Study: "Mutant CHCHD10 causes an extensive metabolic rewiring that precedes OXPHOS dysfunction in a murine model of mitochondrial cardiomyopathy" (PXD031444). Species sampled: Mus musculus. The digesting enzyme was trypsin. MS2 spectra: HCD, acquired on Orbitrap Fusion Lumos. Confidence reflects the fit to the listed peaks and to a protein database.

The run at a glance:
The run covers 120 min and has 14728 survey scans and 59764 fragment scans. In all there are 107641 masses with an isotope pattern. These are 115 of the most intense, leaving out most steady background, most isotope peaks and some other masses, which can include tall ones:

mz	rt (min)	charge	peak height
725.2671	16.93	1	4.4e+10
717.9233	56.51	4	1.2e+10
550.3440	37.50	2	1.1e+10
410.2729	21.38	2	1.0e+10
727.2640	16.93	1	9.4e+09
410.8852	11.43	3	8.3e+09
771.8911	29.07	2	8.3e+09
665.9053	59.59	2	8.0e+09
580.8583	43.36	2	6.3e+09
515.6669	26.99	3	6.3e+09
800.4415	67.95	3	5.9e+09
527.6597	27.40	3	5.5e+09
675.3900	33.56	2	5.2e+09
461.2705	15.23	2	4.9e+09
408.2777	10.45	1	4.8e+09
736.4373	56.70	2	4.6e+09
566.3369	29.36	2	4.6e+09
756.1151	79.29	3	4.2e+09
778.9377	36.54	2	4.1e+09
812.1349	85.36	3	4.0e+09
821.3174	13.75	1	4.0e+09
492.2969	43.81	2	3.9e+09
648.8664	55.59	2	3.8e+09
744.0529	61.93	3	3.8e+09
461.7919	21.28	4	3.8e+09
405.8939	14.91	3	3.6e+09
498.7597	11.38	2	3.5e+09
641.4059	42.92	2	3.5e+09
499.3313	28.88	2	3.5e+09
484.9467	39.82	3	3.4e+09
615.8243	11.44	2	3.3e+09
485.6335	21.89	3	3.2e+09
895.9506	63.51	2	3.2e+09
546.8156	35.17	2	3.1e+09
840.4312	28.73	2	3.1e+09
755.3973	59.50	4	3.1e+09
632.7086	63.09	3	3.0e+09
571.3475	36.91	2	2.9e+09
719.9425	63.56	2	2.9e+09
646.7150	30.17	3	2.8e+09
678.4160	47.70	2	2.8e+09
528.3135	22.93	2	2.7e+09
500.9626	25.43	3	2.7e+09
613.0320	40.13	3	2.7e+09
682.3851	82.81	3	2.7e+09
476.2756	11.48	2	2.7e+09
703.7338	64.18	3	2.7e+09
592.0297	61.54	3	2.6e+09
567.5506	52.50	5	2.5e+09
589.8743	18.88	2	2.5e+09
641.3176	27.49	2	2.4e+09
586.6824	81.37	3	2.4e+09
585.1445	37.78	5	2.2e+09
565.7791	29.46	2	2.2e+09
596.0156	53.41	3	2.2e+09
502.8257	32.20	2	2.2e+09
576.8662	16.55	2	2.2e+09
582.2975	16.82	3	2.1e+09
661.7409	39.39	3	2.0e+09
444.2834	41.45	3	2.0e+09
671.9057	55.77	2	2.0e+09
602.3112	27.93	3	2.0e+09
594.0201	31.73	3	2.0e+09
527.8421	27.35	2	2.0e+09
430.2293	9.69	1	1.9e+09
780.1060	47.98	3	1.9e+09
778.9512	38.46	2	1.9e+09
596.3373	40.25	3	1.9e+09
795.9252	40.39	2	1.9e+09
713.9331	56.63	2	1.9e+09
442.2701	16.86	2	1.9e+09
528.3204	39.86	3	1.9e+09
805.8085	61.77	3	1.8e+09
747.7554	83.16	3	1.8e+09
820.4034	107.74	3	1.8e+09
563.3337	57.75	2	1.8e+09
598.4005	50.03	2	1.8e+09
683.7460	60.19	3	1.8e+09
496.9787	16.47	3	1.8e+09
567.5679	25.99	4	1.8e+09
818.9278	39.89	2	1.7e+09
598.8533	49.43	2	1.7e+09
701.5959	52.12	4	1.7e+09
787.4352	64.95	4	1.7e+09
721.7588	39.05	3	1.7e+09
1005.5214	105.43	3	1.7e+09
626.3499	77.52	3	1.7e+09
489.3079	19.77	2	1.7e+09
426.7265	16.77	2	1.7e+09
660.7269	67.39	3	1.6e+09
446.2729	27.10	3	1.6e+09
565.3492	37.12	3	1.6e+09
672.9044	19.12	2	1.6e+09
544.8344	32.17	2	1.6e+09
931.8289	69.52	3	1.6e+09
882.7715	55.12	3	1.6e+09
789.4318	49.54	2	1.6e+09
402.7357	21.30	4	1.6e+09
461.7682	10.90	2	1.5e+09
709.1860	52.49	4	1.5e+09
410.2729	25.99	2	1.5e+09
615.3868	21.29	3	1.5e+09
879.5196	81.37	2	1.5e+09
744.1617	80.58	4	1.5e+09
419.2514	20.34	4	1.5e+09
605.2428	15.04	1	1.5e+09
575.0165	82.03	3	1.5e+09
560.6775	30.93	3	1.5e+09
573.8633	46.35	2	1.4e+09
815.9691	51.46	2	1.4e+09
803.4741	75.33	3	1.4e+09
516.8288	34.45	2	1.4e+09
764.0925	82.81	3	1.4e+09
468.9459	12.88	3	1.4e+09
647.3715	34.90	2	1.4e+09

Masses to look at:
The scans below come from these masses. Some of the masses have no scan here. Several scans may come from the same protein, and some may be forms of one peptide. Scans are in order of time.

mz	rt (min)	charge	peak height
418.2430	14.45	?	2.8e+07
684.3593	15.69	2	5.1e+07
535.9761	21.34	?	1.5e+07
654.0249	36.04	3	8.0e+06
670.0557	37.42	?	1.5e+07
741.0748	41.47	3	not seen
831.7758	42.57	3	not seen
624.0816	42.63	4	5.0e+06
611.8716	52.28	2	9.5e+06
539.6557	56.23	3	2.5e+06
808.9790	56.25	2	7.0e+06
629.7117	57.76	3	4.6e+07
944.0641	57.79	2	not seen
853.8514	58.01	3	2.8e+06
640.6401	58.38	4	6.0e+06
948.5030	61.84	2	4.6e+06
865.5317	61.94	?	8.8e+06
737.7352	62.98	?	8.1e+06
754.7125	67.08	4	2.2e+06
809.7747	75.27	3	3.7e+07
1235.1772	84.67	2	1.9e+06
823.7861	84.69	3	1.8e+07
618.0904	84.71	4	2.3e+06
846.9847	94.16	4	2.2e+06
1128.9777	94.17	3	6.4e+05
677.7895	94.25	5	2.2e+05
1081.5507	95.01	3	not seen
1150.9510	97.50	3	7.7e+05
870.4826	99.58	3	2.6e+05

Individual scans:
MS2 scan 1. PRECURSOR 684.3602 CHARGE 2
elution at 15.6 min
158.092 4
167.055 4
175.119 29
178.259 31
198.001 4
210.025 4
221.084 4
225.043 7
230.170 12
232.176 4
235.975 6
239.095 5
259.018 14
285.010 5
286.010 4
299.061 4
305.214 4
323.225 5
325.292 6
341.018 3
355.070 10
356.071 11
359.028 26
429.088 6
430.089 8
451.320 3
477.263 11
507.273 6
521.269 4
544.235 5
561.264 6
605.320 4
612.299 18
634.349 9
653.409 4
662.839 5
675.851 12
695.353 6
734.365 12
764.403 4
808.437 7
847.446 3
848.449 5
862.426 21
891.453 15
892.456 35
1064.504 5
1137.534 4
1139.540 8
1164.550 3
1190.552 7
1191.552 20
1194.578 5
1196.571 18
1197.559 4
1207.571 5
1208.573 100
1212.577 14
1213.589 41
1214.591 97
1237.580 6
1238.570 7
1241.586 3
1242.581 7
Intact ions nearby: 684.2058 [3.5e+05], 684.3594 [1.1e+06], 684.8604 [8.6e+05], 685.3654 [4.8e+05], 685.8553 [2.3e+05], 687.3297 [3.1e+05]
Sequence: (tmtpro)-GDQELSSTAR
ID confidence: probable
Source protein: Titin (Ttn, A2ASS6)
Labelled peaks:
158.092: y1-NH3
175.119: y1
305.214: whole tag
477.263: b2
521.269: y5
605.320: b3
634.349: y6
675.851: precursor-NH3++
734.365: b4
847.446: b5
891.453: y8

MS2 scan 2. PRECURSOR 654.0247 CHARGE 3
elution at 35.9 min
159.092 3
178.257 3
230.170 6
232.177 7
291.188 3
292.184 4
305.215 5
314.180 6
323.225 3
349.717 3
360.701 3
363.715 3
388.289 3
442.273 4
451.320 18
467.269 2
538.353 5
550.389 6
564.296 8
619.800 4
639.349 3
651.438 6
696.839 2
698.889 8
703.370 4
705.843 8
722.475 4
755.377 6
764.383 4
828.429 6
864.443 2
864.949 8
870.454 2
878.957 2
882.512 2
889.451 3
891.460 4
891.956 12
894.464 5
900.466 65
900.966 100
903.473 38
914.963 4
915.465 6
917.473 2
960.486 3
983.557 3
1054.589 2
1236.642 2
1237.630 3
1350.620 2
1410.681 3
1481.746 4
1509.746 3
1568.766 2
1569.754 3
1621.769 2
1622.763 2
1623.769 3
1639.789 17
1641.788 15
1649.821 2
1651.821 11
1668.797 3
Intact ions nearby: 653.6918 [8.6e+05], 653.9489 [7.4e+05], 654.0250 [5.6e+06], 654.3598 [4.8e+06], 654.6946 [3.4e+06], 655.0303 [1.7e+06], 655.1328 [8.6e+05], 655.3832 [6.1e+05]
Sequence: (tmtpro)-GSDRWATC(cam)ATVK(tmtpro)
ID confidence: secure
Source protein: Titin (Ttn, A2ASS6)
Labelled peaks:
159.092: W immonium
305.215: whole tag
360.701: b4++
451.320: y1
550.389: y2
564.296: b3
619.800: b8++
651.438: y3
696.839: b10-H2O++
698.889: y9++
703.370: b4-NH3
705.843: b10++
722.475: y4
755.377: b11++
882.512: y5
889.451: b5-NH3
960.486: b6-NH3
983.557: y6
1054.589: y7
1410.681: b10
1481.746: a11
1509.746: b11

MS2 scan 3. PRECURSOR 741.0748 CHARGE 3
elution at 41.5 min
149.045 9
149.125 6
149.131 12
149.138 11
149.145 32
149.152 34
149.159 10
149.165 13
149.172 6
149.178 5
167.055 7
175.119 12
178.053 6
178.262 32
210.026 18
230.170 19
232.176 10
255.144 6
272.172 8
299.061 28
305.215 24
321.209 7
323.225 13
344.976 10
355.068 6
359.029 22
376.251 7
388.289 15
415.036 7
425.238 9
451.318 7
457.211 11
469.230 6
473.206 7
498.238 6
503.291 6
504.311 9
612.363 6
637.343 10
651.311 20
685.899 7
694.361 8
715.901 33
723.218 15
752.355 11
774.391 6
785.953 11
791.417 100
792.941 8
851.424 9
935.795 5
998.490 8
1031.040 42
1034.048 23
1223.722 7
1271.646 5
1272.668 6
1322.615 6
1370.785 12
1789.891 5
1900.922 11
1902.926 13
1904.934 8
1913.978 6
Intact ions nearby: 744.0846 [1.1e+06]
Sequence: (tmtpro)-AC(cam)DTVFK(tmtpro)PGPPGNPR
ID confidence: secure
Source protein: Titin (Ttn, A2ASS6)
Labelled peaks:
175.119: y1
255.144: y2-NH3
272.172: y2
305.215: whole tag
376.251: b1
612.363: y9++
637.343: y6
651.311: b3
685.899: y10++
694.361: y7
715.901: b7++
752.355: b4
774.391: y8-NH3
785.953: y12++
791.417: y8
792.941: b9++
851.424: b5
998.490: b6
1223.722: y9
1370.785: y10

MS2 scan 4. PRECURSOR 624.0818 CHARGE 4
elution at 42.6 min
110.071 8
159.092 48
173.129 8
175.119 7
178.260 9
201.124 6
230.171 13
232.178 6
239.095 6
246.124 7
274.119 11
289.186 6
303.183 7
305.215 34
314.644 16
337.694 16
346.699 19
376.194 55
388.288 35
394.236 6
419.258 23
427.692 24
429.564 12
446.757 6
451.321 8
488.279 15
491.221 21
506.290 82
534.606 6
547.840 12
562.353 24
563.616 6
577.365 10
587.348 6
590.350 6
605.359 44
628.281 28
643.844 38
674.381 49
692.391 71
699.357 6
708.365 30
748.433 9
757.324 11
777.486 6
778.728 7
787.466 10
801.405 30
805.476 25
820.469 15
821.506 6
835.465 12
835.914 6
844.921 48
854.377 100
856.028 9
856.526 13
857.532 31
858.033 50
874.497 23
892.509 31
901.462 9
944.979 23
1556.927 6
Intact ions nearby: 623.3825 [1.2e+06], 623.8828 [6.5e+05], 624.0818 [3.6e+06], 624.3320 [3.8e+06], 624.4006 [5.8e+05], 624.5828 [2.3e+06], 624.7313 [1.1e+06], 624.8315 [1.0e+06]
Sequence: (tmtpro)-NSVSLSWEK(tmtpro)PEHDGGSR
ID confidence: secure
Source protein: Titin (Ttn, A2ASS6)
Labelled peaks:
110.071: H immonium
159.092: W immonium
173.129: internal SL-CO
175.119: y1
201.124: internal SL
246.124: internal SW-CO
274.119: internal SW
305.215: whole tag
314.644: y6++
376.194: y4
419.258: b1
427.692: y8++
429.564: y9+++
488.279: b2-H2O
491.221: y5
506.290: b2
534.606: y11+++
562.353: internal EK(tmtpro)
563.616: y12+++
577.365: a3
587.348: b3-H2O
605.359: b3
628.281: y6
643.844: y9++
674.381: b4-H2O
692.391: b4
699.357: y10-H2O++
708.365: y10++
748.433: internal WEK(tmtpro)
757.324: y7
787.466: b5-H2O
801.405: y11++
805.476: b5
820.469: b9++
835.465: internal SWEK(tmtpro)
835.914: y12-H2O++
844.921: y12++
854.377: y8
874.497: b6-H2O
892.509: b6
901.462: y13++
944.979: y14++

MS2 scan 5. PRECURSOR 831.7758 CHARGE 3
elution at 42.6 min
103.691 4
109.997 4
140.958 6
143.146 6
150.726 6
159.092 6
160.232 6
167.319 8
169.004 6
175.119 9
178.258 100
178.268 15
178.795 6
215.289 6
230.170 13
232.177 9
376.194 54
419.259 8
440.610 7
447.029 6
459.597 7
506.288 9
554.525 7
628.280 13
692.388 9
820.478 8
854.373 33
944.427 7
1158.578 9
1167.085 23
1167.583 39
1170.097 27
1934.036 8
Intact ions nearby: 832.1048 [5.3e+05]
Same neutral mass as scan 4, at another charge and at about the same time. The peaks in common include scan 4's b1, b2, b4, b9++, y1, y4, y6 and y8.
Sequence: (tmtpro)-NSVSLSWEK(tmtpro)PEHDGGSR
ID confidence: probable
Source protein: Titin (Ttn, A2ASS6)
Labelled peaks:
159.092: W immonium
175.119: y1
376.194: y4
419.259: b1
506.288: b2
628.280: y6
692.388: b4
820.478: b9++
854.373: y8

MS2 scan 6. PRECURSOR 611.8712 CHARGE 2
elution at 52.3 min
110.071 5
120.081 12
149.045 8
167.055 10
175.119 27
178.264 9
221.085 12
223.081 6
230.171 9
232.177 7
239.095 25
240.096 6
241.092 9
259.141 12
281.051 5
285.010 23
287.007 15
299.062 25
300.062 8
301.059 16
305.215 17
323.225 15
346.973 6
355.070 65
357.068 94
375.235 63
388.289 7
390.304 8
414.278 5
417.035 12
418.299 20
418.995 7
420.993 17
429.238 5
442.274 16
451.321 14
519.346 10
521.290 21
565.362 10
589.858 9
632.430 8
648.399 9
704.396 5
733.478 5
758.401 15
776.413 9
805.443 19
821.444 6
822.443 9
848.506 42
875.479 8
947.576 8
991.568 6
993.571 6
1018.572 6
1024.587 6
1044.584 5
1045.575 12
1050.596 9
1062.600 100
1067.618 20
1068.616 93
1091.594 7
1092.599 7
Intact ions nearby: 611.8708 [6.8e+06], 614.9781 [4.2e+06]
Sequence: (tmtpro)-ITLTDVTR
ID confidence: secure
Source protein: Titin (Ttn, A2ASS6)
Labelled peaks:
175.119: y1
259.141: y2-NH3
305.215: whole tag
375.235: y3
390.304: a1
418.299: b1
429.238: internal LTDV
519.346: b2
632.430: b3
704.396: y6
733.478: b4
805.443: y7
848.506: b5
947.576: b6

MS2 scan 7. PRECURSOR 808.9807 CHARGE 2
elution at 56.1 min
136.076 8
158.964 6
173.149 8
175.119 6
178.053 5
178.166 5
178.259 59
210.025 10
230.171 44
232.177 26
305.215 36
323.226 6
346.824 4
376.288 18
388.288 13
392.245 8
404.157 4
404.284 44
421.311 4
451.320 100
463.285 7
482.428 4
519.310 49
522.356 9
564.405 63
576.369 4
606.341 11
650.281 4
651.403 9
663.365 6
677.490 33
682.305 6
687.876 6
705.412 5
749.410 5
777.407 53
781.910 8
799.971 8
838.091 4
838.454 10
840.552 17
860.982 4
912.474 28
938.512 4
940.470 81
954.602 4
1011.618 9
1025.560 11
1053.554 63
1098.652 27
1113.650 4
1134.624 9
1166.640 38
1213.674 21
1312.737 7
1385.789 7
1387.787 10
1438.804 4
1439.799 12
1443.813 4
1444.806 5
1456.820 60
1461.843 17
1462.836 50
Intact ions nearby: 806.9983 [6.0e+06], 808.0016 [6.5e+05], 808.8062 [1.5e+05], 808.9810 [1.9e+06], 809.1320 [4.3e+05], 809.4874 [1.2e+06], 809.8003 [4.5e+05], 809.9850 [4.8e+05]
Sequence: (tmtpro)-VDSGNYILK(tmtpro)
ID confidence: secure
Source protein: Titin (Ttn, A2ASS6)
Labelled peaks:
136.076: Y immonium
305.215: whole tag
376.288: a1
404.284: b1
451.320: y1
519.310: b2
564.405: y2
606.341: b3
663.365: b4
677.490: y3
749.410: a5
777.407: b5
799.971: precursor-H2O++
840.552: y4
912.474: a6
940.470: b6
954.602: y5
1011.618: y6
1025.560: a7
1053.554: b7
1098.652: y7
1166.640: b8
1213.674: y8

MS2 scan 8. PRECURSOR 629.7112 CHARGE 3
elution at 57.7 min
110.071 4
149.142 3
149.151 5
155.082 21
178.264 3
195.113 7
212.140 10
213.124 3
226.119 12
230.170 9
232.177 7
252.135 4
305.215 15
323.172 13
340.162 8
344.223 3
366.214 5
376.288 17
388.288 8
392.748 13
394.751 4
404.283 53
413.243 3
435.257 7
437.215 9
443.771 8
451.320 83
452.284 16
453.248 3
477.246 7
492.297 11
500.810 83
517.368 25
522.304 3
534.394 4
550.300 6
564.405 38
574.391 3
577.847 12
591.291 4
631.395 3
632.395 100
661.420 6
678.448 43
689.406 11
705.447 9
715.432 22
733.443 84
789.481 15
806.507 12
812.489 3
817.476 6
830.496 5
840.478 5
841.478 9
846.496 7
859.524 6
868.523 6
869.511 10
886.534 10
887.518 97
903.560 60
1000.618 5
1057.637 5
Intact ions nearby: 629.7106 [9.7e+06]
Sequence: (tmtpro)-VLDTPGPPQNLK(tmtpro)
ID confidence: secure
Source protein: Titin (Ttn, A2ASS6)
Labelled peaks:
155.082: internal PG
195.113: internal PP
226.119: internal PQ
252.135: internal PGP
305.215: whole tag
323.172: internal PPQ
340.162: internal PQN
376.288: a1
404.283: b1
437.215: internal PPQN
443.771: y5-NH3++
451.320: y1
452.284: y5++
453.248: internal PQNL
477.246: internal PGPPQ
492.297: y6-NH3++
500.810: y6++
517.368: b2
550.300: internal PPQNL
564.405: y2
577.847: y8++
591.291: internal PGPPQN
632.395: b3
661.420: y3-NH3
678.448: y3
705.447: a4
715.432: b4-H2O
733.443: b4
789.481: y4-NH3
806.507: y4
812.489: b5-H2O
830.496: b5
859.524: a6
869.511: b6-H2O
886.534: y5-NH3
887.518: b6
903.560: y5
1000.618: y6
1057.637: y7

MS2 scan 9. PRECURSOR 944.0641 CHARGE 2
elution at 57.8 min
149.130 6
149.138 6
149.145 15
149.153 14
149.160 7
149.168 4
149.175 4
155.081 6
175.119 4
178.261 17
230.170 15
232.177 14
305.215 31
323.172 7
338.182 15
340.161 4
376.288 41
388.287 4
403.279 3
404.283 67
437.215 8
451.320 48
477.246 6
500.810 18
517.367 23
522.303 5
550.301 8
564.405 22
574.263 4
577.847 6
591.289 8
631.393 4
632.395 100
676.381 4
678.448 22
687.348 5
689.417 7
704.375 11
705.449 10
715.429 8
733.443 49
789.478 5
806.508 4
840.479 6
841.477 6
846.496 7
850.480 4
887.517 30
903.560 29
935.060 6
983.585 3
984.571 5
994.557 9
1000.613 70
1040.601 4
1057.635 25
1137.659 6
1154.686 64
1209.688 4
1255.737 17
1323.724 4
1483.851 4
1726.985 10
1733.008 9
Same neutral mass as scan 8, at another charge and at about the same time. The peaks in common include scan 8's y2, y3, y4, y5, y6, y6++, y7 and y8++.
Sequence: (tmtpro)-VLDTPGPPQNLK(tmtpro)
ID confidence: secure
Source protein: Titin (Ttn, A2ASS6)
Labelled peaks:
155.081: internal PG
305.215: whole tag
323.172: internal PPQ
340.161: internal PQN
376.288: a1
404.283: b1
437.215: internal PPQN
451.320: y1
477.246: internal PGPPQ
500.810: y6++
517.367: b2
550.301: internal PPQNL
564.405: y2
577.847: y8++
591.289: internal PGPPQN
632.395: b3
678.448: y3
705.449: a4
715.429: b4-H2O
733.443: b4
789.478: y4-NH3
806.508: y4
887.517: b6
903.560: y5
935.060: precursor-H2O++
983.585: y6-NH3
984.571: b7
1000.613: y6
1040.601: y7-NH3
1057.635: y7
1137.659: y8-NH3
1154.686: y8
1209.688: b9
1255.737: y9
1323.724: b10
1483.851: y11

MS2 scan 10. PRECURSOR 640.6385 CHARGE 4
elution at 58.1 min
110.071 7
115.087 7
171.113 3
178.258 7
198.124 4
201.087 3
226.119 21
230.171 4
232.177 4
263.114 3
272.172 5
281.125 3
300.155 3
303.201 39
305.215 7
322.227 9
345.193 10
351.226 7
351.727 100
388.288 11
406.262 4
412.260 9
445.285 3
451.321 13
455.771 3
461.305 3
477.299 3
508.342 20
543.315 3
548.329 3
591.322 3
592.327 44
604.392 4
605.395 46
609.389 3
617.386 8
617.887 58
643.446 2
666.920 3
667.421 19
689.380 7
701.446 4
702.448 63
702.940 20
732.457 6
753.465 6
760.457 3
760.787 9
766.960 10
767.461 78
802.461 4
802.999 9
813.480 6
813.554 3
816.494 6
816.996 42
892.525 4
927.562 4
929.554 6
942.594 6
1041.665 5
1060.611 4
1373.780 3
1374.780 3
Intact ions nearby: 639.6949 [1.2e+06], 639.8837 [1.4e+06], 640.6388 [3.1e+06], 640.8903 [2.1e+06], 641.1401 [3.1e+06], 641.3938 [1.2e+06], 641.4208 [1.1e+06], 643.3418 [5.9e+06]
Sequence: (tmtpro)-TADPIK(tmtpro)VAEVPQPPGK(tmtpro)
ID confidence: secure
Source protein: Titin (Ttn, A2ASS6)
Labelled peaks:
171.113: internal VA
198.124: internal PQ-CO
201.087: internal AE
226.119: internal PQ
300.155: internal VAE
303.201: y3++
305.215: whole tag
351.727: y4++
406.262: b1
451.321: y1
455.771: y6-NH3++
477.299: b2
508.342: y2
592.327: b3
605.395: y3
617.887: b6++
643.446: internal PIK(tmtpro)
667.421: b7++
689.380: b4
702.448: y4
702.940: b8++
732.457: internal K(tmtpro)VAE
767.461: b9++
802.461: b5
813.480: y5-NH3
813.554: internal PIK(tmtpro)VA
816.996: b10++
927.562: y6
929.554: b12++
942.594: internal PIK(tmtpro)VAE

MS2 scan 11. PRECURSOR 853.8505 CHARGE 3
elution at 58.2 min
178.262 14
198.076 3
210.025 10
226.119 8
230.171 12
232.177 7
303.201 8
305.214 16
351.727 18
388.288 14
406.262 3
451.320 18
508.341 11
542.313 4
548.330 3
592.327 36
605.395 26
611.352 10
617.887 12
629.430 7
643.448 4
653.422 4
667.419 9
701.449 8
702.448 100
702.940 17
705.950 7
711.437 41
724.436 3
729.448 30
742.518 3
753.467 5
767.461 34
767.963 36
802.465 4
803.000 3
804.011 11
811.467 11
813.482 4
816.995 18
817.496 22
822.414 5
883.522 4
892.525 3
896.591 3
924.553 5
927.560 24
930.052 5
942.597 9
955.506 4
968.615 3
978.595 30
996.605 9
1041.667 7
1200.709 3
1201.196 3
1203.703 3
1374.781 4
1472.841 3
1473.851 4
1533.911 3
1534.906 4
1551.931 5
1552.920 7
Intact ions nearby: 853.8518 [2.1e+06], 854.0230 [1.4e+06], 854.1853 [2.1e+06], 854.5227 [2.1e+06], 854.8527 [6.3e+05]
Same neutral mass as scan 10, in a different charge state and at about the same time. The peaks in common include that scan's b10++, y1, y2, y3, y3++, y4, y4++ and y6.
Sequence: (tmtpro)-TADPIK(tmtpro)VAEVPQPPGK(tmtpro)
ID confidence: secure
Source protein: Titin (Ttn, A2ASS6)
Labelled peaks:
226.119: internal PQ
303.201: y3++
305.214: whole tag
351.727: y4++
406.262: b1
451.320: y1
508.341: y2
592.327: b3
605.395: y3
617.887: b6++
643.448: internal PIK(tmtpro)
667.419: b7++
702.448: y4
702.940: b8++
742.518: internal PIK(tmtpro)V
767.461: b9++
767.963: b9++ 13C
802.465: b5
813.482: y5-NH3
816.995: b10++
817.496: b10++ 13C
927.560: y6
942.597: internal PIK(tmtpro)VAE
1533.911: b9
1534.906: b9 13C

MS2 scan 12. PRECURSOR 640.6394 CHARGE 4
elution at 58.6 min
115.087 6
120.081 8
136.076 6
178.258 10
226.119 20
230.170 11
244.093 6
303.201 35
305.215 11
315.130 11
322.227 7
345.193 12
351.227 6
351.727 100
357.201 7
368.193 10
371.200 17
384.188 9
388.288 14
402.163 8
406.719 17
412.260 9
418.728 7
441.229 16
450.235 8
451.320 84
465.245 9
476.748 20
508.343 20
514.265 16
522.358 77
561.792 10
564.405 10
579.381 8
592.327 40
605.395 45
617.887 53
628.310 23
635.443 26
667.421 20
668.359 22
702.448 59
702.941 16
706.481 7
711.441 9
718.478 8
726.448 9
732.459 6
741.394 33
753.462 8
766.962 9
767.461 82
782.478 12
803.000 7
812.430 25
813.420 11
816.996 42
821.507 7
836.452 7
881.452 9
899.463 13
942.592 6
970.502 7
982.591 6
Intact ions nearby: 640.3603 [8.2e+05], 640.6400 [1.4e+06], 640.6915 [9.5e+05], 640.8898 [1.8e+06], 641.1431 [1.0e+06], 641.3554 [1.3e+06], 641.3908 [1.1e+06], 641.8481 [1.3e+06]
Same neutral mass as scan 11, in a different charge state and at about the same time. Shared peaks include scan 11's b9++, b10++, y1, y2, y3, y3++, y4 and y4++.
Sequence: (tmtpro)-TADPIK(tmtpro)VAEVPQPPGK(tmtpro)
ID confidence: secure
Source protein: Titin (Ttn, A2ASS6)
Labelled peaks:
226.119: internal PQ
303.201: y3++
305.215: whole tag
351.727: y4++
451.320: y1
508.343: y2
592.327: b3
605.395: y3
617.887: b6++
667.421: b7++
702.448: y4
702.941: b8++
732.459: internal K(tmtpro)VAE
767.461: b9++
816.996: b10++
942.592: internal PIK(tmtpro)VAE
Another precursor seems to contribute: (tmtpro)-C(cam)YIASAGADALAK(tmtpro) [z=3] - y2 522.358, b2 628.310, y3 635.443, y4 706.481, b3 741.394, b4 812.430, y5 821.507, b5 899.463, b6 970.502

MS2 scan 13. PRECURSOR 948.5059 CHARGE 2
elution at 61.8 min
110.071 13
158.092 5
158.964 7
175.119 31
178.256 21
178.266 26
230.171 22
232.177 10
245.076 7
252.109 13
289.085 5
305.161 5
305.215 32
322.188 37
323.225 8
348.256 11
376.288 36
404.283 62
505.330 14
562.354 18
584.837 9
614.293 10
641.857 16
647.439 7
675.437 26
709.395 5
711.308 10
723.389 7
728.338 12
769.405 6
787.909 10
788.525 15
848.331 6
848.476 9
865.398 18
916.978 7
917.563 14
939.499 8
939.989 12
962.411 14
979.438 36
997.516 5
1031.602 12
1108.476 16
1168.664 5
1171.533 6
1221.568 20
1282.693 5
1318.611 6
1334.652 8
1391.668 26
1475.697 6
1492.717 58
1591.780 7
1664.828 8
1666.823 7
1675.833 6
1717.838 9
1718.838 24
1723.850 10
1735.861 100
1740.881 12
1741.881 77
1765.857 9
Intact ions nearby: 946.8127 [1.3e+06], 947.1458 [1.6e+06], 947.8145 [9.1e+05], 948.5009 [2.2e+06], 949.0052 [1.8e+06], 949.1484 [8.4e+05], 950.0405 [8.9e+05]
Sequence: (tmtpro)-VTGLLENHNYEFR
ID confidence: secure
Source protein: Titin (Ttn, A2ASS6)
Labelled peaks:
110.071: H immonium
158.092: y1-NH3
175.119: y1
252.109: internal NH
305.161: y2-NH3
305.215: whole tag
322.188: y2
376.288: a1
404.283: b1
505.330: b2
562.354: b3
584.837: b8++
614.293: y4
641.857: b9++
647.439: a4
675.437: b4
711.308: y5-NH3
723.389: b10++
728.338: y5
787.909: b11++
788.525: b5
865.398: y6
917.563: b6
939.499: precursor-H2O++
939.989: precursor-NH3++
962.411: y7-NH3
979.438: y7
1031.602: b7
1108.476: y8
1168.664: b8
1221.568: y9
1334.652: y10
1391.668: y11
1475.697: y12-NH3
1492.717: y12

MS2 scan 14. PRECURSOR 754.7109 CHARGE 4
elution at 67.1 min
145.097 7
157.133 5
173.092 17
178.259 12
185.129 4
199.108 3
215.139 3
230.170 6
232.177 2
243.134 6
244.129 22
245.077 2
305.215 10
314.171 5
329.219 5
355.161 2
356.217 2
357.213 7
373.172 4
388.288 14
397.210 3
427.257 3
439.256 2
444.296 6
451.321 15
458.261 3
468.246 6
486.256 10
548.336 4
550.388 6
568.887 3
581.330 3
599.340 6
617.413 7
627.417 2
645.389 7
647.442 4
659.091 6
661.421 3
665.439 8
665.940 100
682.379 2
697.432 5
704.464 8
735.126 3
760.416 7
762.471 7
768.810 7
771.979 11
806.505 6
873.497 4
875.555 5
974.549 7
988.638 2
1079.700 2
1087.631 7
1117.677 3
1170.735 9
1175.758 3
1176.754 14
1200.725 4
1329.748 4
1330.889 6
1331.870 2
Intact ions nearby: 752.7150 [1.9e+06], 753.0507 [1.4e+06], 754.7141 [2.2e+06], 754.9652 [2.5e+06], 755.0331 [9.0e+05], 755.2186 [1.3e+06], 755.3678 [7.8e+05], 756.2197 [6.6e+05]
Sequence: TAAIEIITLDK(tmtpro)PDPPK(tmtpro)GPVK(tmtpro)
ID confidence: secure
Source protein: Titin (Ttn, A2ASS6)
Labelled peaks:
145.097: a2
157.133: internal AI-CO
173.092: b2
185.129: internal AI
215.139: internal IT
243.134: internal IE
244.129: b3
305.215: whole tag
314.171: internal AIE
329.219: a4
356.217: internal IEI
357.213: b4
427.257: internal AIEI
444.296: y7+++
451.321: y1
458.261: a5
468.246: b5-H2O
486.256: b5
548.336: internal DK(tmtpro)
550.388: y2
568.887: y5++
581.330: b6-H2O
599.340: b6
617.413: y6++
627.417: internal PPK(tmtpro)
645.389: internal DK(tmtpro)P
647.442: y3
659.091: y10+++
661.421: internal LDK(tmtpro)
665.940: y7++
697.432: y11+++
704.464: y4
735.126: y12+++
760.416: internal DK(tmtpro)PD
762.471: internal TLDK(tmtpro)
768.810: y13+++
771.979: y9++
806.505: y14+++

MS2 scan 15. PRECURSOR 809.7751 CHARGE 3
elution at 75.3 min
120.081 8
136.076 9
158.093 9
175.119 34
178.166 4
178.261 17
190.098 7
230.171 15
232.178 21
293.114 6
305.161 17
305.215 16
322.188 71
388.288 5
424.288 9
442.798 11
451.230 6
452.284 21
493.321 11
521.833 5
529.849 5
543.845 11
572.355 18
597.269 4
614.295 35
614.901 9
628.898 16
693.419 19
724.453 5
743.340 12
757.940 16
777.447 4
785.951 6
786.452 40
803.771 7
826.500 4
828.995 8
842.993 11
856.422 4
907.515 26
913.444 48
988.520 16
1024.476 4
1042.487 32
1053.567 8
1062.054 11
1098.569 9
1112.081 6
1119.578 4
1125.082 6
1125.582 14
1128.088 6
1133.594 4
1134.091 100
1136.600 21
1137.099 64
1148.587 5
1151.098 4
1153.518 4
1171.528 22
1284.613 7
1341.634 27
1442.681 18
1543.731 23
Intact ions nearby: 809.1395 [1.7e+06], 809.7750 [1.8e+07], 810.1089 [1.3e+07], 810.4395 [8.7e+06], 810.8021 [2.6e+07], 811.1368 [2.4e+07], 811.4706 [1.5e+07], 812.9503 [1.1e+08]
Sequence: (tmtpro)-FK(tmtpro)TTGLEEGIEYEFR
ID confidence: secure
Source protein: Titin (Ttn, A2ASS6)
Labelled peaks:
120.081: F immonium
136.076: Y immonium
158.093: y1-NH3
175.119: y1
293.114: internal EY
305.161: y2-NH3
305.215: whole tag
322.188: y2
424.288: a1
442.798: b2++
451.230: y3
452.284: b1
493.321: b3++
543.845: b4++
572.355: b5++
597.269: y4-NH3
614.295: y4
628.898: b6++
693.419: b7++
743.340: y5
757.940: b8++
777.447: b9-H2O++
786.452: b9++
803.771: precursor-H2O+++
842.993: b10++
856.422: y6
907.515: b11++
913.444: y7
988.520: y14++
1024.476: y8-H2O
1042.487: y8
1053.567: b13++
1153.518: y9-H2O
1171.528: y9
1284.613: y10
1341.634: y11
1442.681: y12
1543.731: y13

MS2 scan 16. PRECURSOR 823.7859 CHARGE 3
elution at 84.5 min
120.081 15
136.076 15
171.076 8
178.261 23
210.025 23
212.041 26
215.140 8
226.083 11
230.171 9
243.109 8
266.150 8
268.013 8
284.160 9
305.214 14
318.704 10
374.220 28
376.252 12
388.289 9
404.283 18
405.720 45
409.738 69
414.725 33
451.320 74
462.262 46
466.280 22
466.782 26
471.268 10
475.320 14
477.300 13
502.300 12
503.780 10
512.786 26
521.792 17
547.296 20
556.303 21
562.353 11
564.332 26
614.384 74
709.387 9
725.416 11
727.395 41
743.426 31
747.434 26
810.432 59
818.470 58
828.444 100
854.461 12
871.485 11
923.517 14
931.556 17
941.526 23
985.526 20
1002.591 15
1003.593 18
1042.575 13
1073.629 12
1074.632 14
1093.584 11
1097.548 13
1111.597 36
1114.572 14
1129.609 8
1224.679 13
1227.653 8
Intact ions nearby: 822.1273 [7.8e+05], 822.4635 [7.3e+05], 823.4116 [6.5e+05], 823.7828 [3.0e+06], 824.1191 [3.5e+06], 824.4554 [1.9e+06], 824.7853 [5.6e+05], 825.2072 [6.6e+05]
Sequence: (tmtpro)-ATSYTITSLIENQEYK(tmtpro)
ID confidence: secure
Source protein: Titin (Ttn, A2ASS6)
Labelled peaks:
136.076: Y immonium
215.140: internal TI
243.109: internal NQ
305.214: whole tag
376.252: b1
451.320: y1
477.300: b2
564.332: b3
614.384: y2
709.387: b4-H2O
725.416: y3-H2O
727.395: b4
743.426: y3
810.432: b5-H2O
828.444: b5
854.461: y4-NH3
871.485: y4
923.517: b6-H2O
941.526: b6
985.526: y5
1042.575: b7
1097.548: y6-NH3
1111.597: b8-H2O
1114.572: y6
1129.609: b8
1224.679: b9-H2O
1227.653: y7

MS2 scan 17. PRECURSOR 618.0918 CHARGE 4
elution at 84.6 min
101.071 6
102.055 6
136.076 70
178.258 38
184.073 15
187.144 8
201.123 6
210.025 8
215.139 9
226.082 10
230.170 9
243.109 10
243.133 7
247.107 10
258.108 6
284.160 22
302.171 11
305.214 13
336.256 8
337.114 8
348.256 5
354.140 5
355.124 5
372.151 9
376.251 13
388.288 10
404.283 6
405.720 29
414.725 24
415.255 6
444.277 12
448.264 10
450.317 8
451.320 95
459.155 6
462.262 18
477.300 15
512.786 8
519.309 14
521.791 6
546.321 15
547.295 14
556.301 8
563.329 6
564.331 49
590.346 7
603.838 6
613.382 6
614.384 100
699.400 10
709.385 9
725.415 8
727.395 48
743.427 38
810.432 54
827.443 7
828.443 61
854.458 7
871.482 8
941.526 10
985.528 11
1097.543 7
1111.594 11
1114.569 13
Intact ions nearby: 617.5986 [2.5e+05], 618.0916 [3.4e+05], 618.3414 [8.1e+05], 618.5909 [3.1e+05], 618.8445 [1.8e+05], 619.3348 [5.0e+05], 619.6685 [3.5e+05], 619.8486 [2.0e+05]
The same neutral mass as scan 16, in a different charge state and at about the same time. Recurring here: that scan's b5, b6, y1, y2, y3, y4, y5 and y6.
Sequence: (tmtpro)-ATSYTITSLIENQEYK(tmtpro)
ID confidence: secure
Source protein: Titin (Ttn, A2ASS6)
Labelled peaks:
101.071: Q immonium
102.055: E immonium
136.076: Y immonium
187.144: internal TI-CO
201.123: internal SL
215.139: internal TI
243.109: internal NQ
243.133: internal IE
258.108: internal QE
284.160: internal ITS-H2O
302.171: internal ITS
305.214: whole tag
348.256: a1
354.140: internal ENQ-H2O
372.151: internal ENQ
376.251: b1
415.255: internal ITSL
451.320: y1
477.300: b2
546.321: b3-H2O
564.331: b3
614.384: y2
699.400: a4
709.385: b4-H2O
725.415: y3-H2O
727.395: b4
743.427: y3
810.432: b5-H2O
828.443: b5
854.458: y4-NH3
871.482: y4
941.526: b6
985.528: y5
1097.543: y6-NH3
1111.594: b8-H2O
1114.569: y6

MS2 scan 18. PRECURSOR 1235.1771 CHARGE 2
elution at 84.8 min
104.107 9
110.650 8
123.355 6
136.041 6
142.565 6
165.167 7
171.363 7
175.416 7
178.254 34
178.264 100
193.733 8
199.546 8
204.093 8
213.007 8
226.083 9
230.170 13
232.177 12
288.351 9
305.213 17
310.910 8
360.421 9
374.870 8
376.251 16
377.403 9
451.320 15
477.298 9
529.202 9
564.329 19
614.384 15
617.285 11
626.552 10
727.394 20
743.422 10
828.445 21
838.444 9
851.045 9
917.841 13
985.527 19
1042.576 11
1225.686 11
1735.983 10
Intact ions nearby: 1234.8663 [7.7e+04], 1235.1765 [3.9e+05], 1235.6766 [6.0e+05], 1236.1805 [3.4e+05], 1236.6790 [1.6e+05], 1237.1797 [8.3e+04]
Same neutral mass as scan 17, at another charge and at about the same time. Shared peaks include that scan's b2, b3, b4, b5, y1, y2, y3 and y5.
Sequence: (tmtpro)-ATSYTITSLIENQEYK(tmtpro)
ID confidence: secure
Source protein: Titin (Ttn, A2ASS6)
Labelled peaks:
305.213: whole tag
376.251: b1
451.320: y1
477.298: b2
564.329: b3
614.384: y2
727.394: b4
743.422: y3
828.445: b5
985.527: y5
1042.576: b7

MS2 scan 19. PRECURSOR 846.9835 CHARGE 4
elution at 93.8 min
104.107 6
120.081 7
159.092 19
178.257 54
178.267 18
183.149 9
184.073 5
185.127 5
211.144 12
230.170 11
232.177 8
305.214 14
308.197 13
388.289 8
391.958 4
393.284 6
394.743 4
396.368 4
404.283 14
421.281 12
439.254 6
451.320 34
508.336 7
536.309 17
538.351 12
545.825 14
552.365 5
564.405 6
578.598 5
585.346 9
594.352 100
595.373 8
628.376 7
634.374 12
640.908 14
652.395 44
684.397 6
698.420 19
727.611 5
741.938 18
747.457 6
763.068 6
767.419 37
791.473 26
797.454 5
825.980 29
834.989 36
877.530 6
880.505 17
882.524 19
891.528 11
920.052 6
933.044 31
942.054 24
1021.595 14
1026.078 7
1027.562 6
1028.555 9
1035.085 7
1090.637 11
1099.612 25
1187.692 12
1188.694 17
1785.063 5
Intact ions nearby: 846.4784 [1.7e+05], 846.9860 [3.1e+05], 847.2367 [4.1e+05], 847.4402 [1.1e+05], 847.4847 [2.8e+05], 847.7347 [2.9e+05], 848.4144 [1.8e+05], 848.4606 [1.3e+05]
Sequence: (tmtpro)-VTEITK(tmtpro)DSVSITWEPPLLDGGSK(tmtpro)
ID confidence: secure
Source protein: Titin (Ttn, A2ASS6)
Labelled peaks:
159.092: W immonium
183.149: internal PL-CO
211.144: internal PL
305.214: whole tag
308.197: internal PPL
404.283: b1
421.281: internal PPLL
439.254: internal PLLD
451.320: y1
536.309: internal PPLLD
538.351: y2
545.825: y8++
585.346: y9-H2O++
594.352: y9++
595.373: y3
634.374: b3
640.908: b6++
652.395: y4
698.420: b7++
741.938: b8++
747.457: b4
767.419: y5
791.473: b9++
825.980: b10-H2O++
834.989: b10++
880.505: y6
882.524: b11-H2O++
891.528: b11++
933.044: b12-H2O++
942.054: b12++
1026.078: b13-H2O++
1035.085: b13++
1090.637: y8
1099.612: b14++
1187.692: y9
1188.694: y9 13C

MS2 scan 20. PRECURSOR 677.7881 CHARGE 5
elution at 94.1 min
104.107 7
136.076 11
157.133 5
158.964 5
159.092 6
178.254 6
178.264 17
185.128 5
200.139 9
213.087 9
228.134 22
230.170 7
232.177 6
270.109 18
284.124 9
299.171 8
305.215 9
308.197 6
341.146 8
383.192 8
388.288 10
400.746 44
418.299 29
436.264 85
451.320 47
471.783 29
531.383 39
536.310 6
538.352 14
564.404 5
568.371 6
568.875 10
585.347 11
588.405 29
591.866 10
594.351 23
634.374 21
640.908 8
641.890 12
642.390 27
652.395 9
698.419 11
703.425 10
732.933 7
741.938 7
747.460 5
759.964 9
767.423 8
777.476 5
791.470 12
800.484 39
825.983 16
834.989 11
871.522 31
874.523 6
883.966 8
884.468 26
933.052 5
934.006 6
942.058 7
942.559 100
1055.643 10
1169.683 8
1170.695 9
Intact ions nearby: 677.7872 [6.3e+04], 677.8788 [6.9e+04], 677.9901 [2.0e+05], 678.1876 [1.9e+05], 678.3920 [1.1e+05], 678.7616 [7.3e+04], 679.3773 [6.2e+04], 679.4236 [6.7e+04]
Same neutral mass as scan 19, in a different charge state and at about the same time. The peaks in common include that scan's b9++, b10++, b12++, y1, y2, y4, y5 and y9++.
Sequence: (tmtpro)-VTEITK(tmtpro)DSVSITWEPPLLDGGSK(tmtpro)
ID confidence: secure
Source protein: Titin (Ttn, A2ASS6)
Labelled peaks:
159.092: W immonium
305.215: whole tag
308.197: internal PPL
451.320: y1
536.310: internal PPLLD
538.352: y2
585.347: y9-H2O++
594.351: y9++
634.374: b3
640.908: b6++
652.395: y4
698.419: b7++
732.933: b8-H2O++
741.938: b8++
747.460: b4
767.423: y5
791.470: b9++
825.983: b10-H2O++
834.989: b10++
933.052: b12-H2O++
942.058: b12++
1169.683: y9-H2O
1170.695: y9-H2O 13C

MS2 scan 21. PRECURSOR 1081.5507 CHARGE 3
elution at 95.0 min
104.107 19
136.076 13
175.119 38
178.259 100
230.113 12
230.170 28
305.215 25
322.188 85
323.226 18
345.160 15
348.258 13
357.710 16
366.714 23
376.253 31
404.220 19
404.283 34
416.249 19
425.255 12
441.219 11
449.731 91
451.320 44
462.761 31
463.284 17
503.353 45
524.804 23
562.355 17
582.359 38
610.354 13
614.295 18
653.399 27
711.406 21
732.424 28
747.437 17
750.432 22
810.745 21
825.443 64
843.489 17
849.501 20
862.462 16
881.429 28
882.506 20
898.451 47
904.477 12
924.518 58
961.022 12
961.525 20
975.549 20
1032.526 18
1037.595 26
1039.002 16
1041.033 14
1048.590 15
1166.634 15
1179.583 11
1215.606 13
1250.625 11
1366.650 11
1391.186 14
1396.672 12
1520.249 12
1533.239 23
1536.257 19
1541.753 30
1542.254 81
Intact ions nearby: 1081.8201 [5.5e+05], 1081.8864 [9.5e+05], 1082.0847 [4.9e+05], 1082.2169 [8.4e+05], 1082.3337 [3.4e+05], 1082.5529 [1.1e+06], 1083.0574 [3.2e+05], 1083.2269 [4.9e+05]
Sequence: (tmtpro)-ASFTNVIETQFTVSGLTEDQRYEFR
ID confidence: secure
Source protein: Titin (Ttn, A2ASS6)
Labelled peaks:
136.076: Y immonium
175.119: y1
305.215: whole tag
322.188: y2
348.258: a1
376.253: b1
441.219: y6-NH3++
449.731: y6++
463.284: b2
582.359: a3
610.354: b3
614.295: y4
711.406: b4
825.443: b5
881.429: y6-NH3
898.451: y6
924.518: b6
1037.595: b7
1039.002: y17++
1166.634: b8

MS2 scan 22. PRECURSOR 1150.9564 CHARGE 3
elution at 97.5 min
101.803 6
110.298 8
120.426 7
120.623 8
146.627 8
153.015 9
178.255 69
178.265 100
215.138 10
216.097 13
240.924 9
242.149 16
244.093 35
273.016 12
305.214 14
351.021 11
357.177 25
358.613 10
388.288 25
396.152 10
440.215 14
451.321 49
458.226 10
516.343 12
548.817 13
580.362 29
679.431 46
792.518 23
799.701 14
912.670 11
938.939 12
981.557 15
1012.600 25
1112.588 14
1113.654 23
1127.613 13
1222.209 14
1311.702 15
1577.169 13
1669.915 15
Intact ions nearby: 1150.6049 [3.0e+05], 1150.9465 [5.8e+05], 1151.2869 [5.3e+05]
Sequence: NEITLQWTK(tmtpro)PVYDGGSMITGYIVEK(tmtpro)
ID confidence: probable
Source protein: Titin (Ttn, A2ASS6)
Labelled peaks:
216.097: a2
244.093: b2
305.214: whole tag
357.177: b3
440.215: b4-H2O
451.321: y1
458.226: b4
548.817: y7-NH3++
580.362: y2
679.431: y3
792.518: y4
1012.600: y6
1113.654: y7

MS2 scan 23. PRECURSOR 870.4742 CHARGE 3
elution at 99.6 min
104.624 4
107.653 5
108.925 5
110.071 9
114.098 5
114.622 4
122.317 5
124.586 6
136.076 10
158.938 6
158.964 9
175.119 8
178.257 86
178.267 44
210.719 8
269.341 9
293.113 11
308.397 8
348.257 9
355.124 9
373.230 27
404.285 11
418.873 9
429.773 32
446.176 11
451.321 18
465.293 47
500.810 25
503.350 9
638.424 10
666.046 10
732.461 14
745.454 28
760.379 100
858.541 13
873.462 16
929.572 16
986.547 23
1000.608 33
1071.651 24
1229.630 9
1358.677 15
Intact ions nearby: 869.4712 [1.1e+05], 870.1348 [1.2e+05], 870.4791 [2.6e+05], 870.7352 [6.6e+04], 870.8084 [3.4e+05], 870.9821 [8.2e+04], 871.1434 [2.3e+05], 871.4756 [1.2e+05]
Sequence: (tmtpro)-VIARNAAGVFSEPSESTGAITAR isolated at M+1
ID confidence: uncertain
Source protein: Titin (Ttn, A2ASS6), if the peptide is right
Labelled peaks:
175.119: y1
404.285: b1
429.773: b5++
465.293: b6++
500.810: b7++
858.541: b5
929.572: b6
1000.608: b7

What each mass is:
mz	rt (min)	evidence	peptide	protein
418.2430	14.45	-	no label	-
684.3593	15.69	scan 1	(tmtpro)-GDQELSSTAR	Ttn
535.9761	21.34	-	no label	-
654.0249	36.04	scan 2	(tmtpro)-GSDRWATC(cam)ATVK(tmtpro)	Ttn
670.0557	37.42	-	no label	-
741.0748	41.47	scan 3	(tmtpro)-AC(cam)DTVFK(tmtpro)PGPPGNPR	Ttn
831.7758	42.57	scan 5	(tmtpro)-NSVSLSWEK(tmtpro)PEHDGGSR	Ttn
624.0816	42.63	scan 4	(tmtpro)-NSVSLSWEK(tmtpro)PEHDGGSR	Ttn
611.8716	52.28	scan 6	(tmtpro)-ITLTDVTR	Ttn
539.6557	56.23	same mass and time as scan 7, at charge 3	(tmtpro)-VDSGNYILK(tmtpro)	Ttn
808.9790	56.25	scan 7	(tmtpro)-VDSGNYILK(tmtpro)	Ttn
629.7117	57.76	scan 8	(tmtpro)-VLDTPGPPQNLK(tmtpro)	Ttn
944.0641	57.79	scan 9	(tmtpro)-VLDTPGPPQNLK(tmtpro)	Ttn
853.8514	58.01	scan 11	(tmtpro)-TADPIK(tmtpro)VAEVPQPPGK(tmtpro)	Ttn
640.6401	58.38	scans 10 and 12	(tmtpro)-TADPIK(tmtpro)VAEVPQPPGK(tmtpro)	Ttn
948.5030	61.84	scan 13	(tmtpro)-VTGLLENHNYEFR	Ttn
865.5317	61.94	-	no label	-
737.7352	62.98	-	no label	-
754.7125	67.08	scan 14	TAAIEIITLDK(tmtpro)PDPPK(tmtpro)GPVK(tmtpro)	Ttn
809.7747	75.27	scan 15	(tmtpro)-FK(tmtpro)TTGLEEGIEYEFR	Ttn
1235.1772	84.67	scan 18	(tmtpro)-ATSYTITSLIENQEYK(tmtpro)	Ttn
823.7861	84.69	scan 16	(tmtpro)-ATSYTITSLIENQEYK(tmtpro)	Ttn
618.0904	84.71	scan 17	(tmtpro)-ATSYTITSLIENQEYK(tmtpro)	Ttn
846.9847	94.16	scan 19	(tmtpro)-VTEITK(tmtpro)DSVSITWEPPLLDGGSK(tmtpro)	Ttn
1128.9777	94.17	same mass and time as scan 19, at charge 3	(tmtpro)-VTEITK(tmtpro)DSVSITWEPPLLDGGSK(tmtpro)	Ttn
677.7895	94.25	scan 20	(tmtpro)-VTEITK(tmtpro)DSVSITWEPPLLDGGSK(tmtpro)	Ttn
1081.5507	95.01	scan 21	(tmtpro)-ASFTNVIETQFTVSGLTEDQRYEFR	Ttn
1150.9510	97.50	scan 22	NEITLQWTK(tmtpro)PVYDGGSMITGYIVEK(tmtpro)	Ttn
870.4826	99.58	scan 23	(tmtpro)-VIARNAAGVFSEPSESTGAITAR isolated at M+1 (uncertain)	Ttn, if the peptide is right

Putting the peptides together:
- Scans 1, 2, 3, 4, 5, 6, 7, 8, 9, 10, 11, 12, 13, 14, 15, 16, 17, 18, 19, 20, 21 and 22: 15 peptides of Titin (Ttn, A2ASS6). These scans cover residues 23538-23552, 23602-23617, 23737-23748, 23844-23868, 23880-23891, 24189-24203, 24369-24378, 24398-24406, 24587-24599, 24831-24853, 24910-24925, 25101-25120, 25324-25348 and 25359-25383 of its 35213 residues. Scan 23 may belong here too.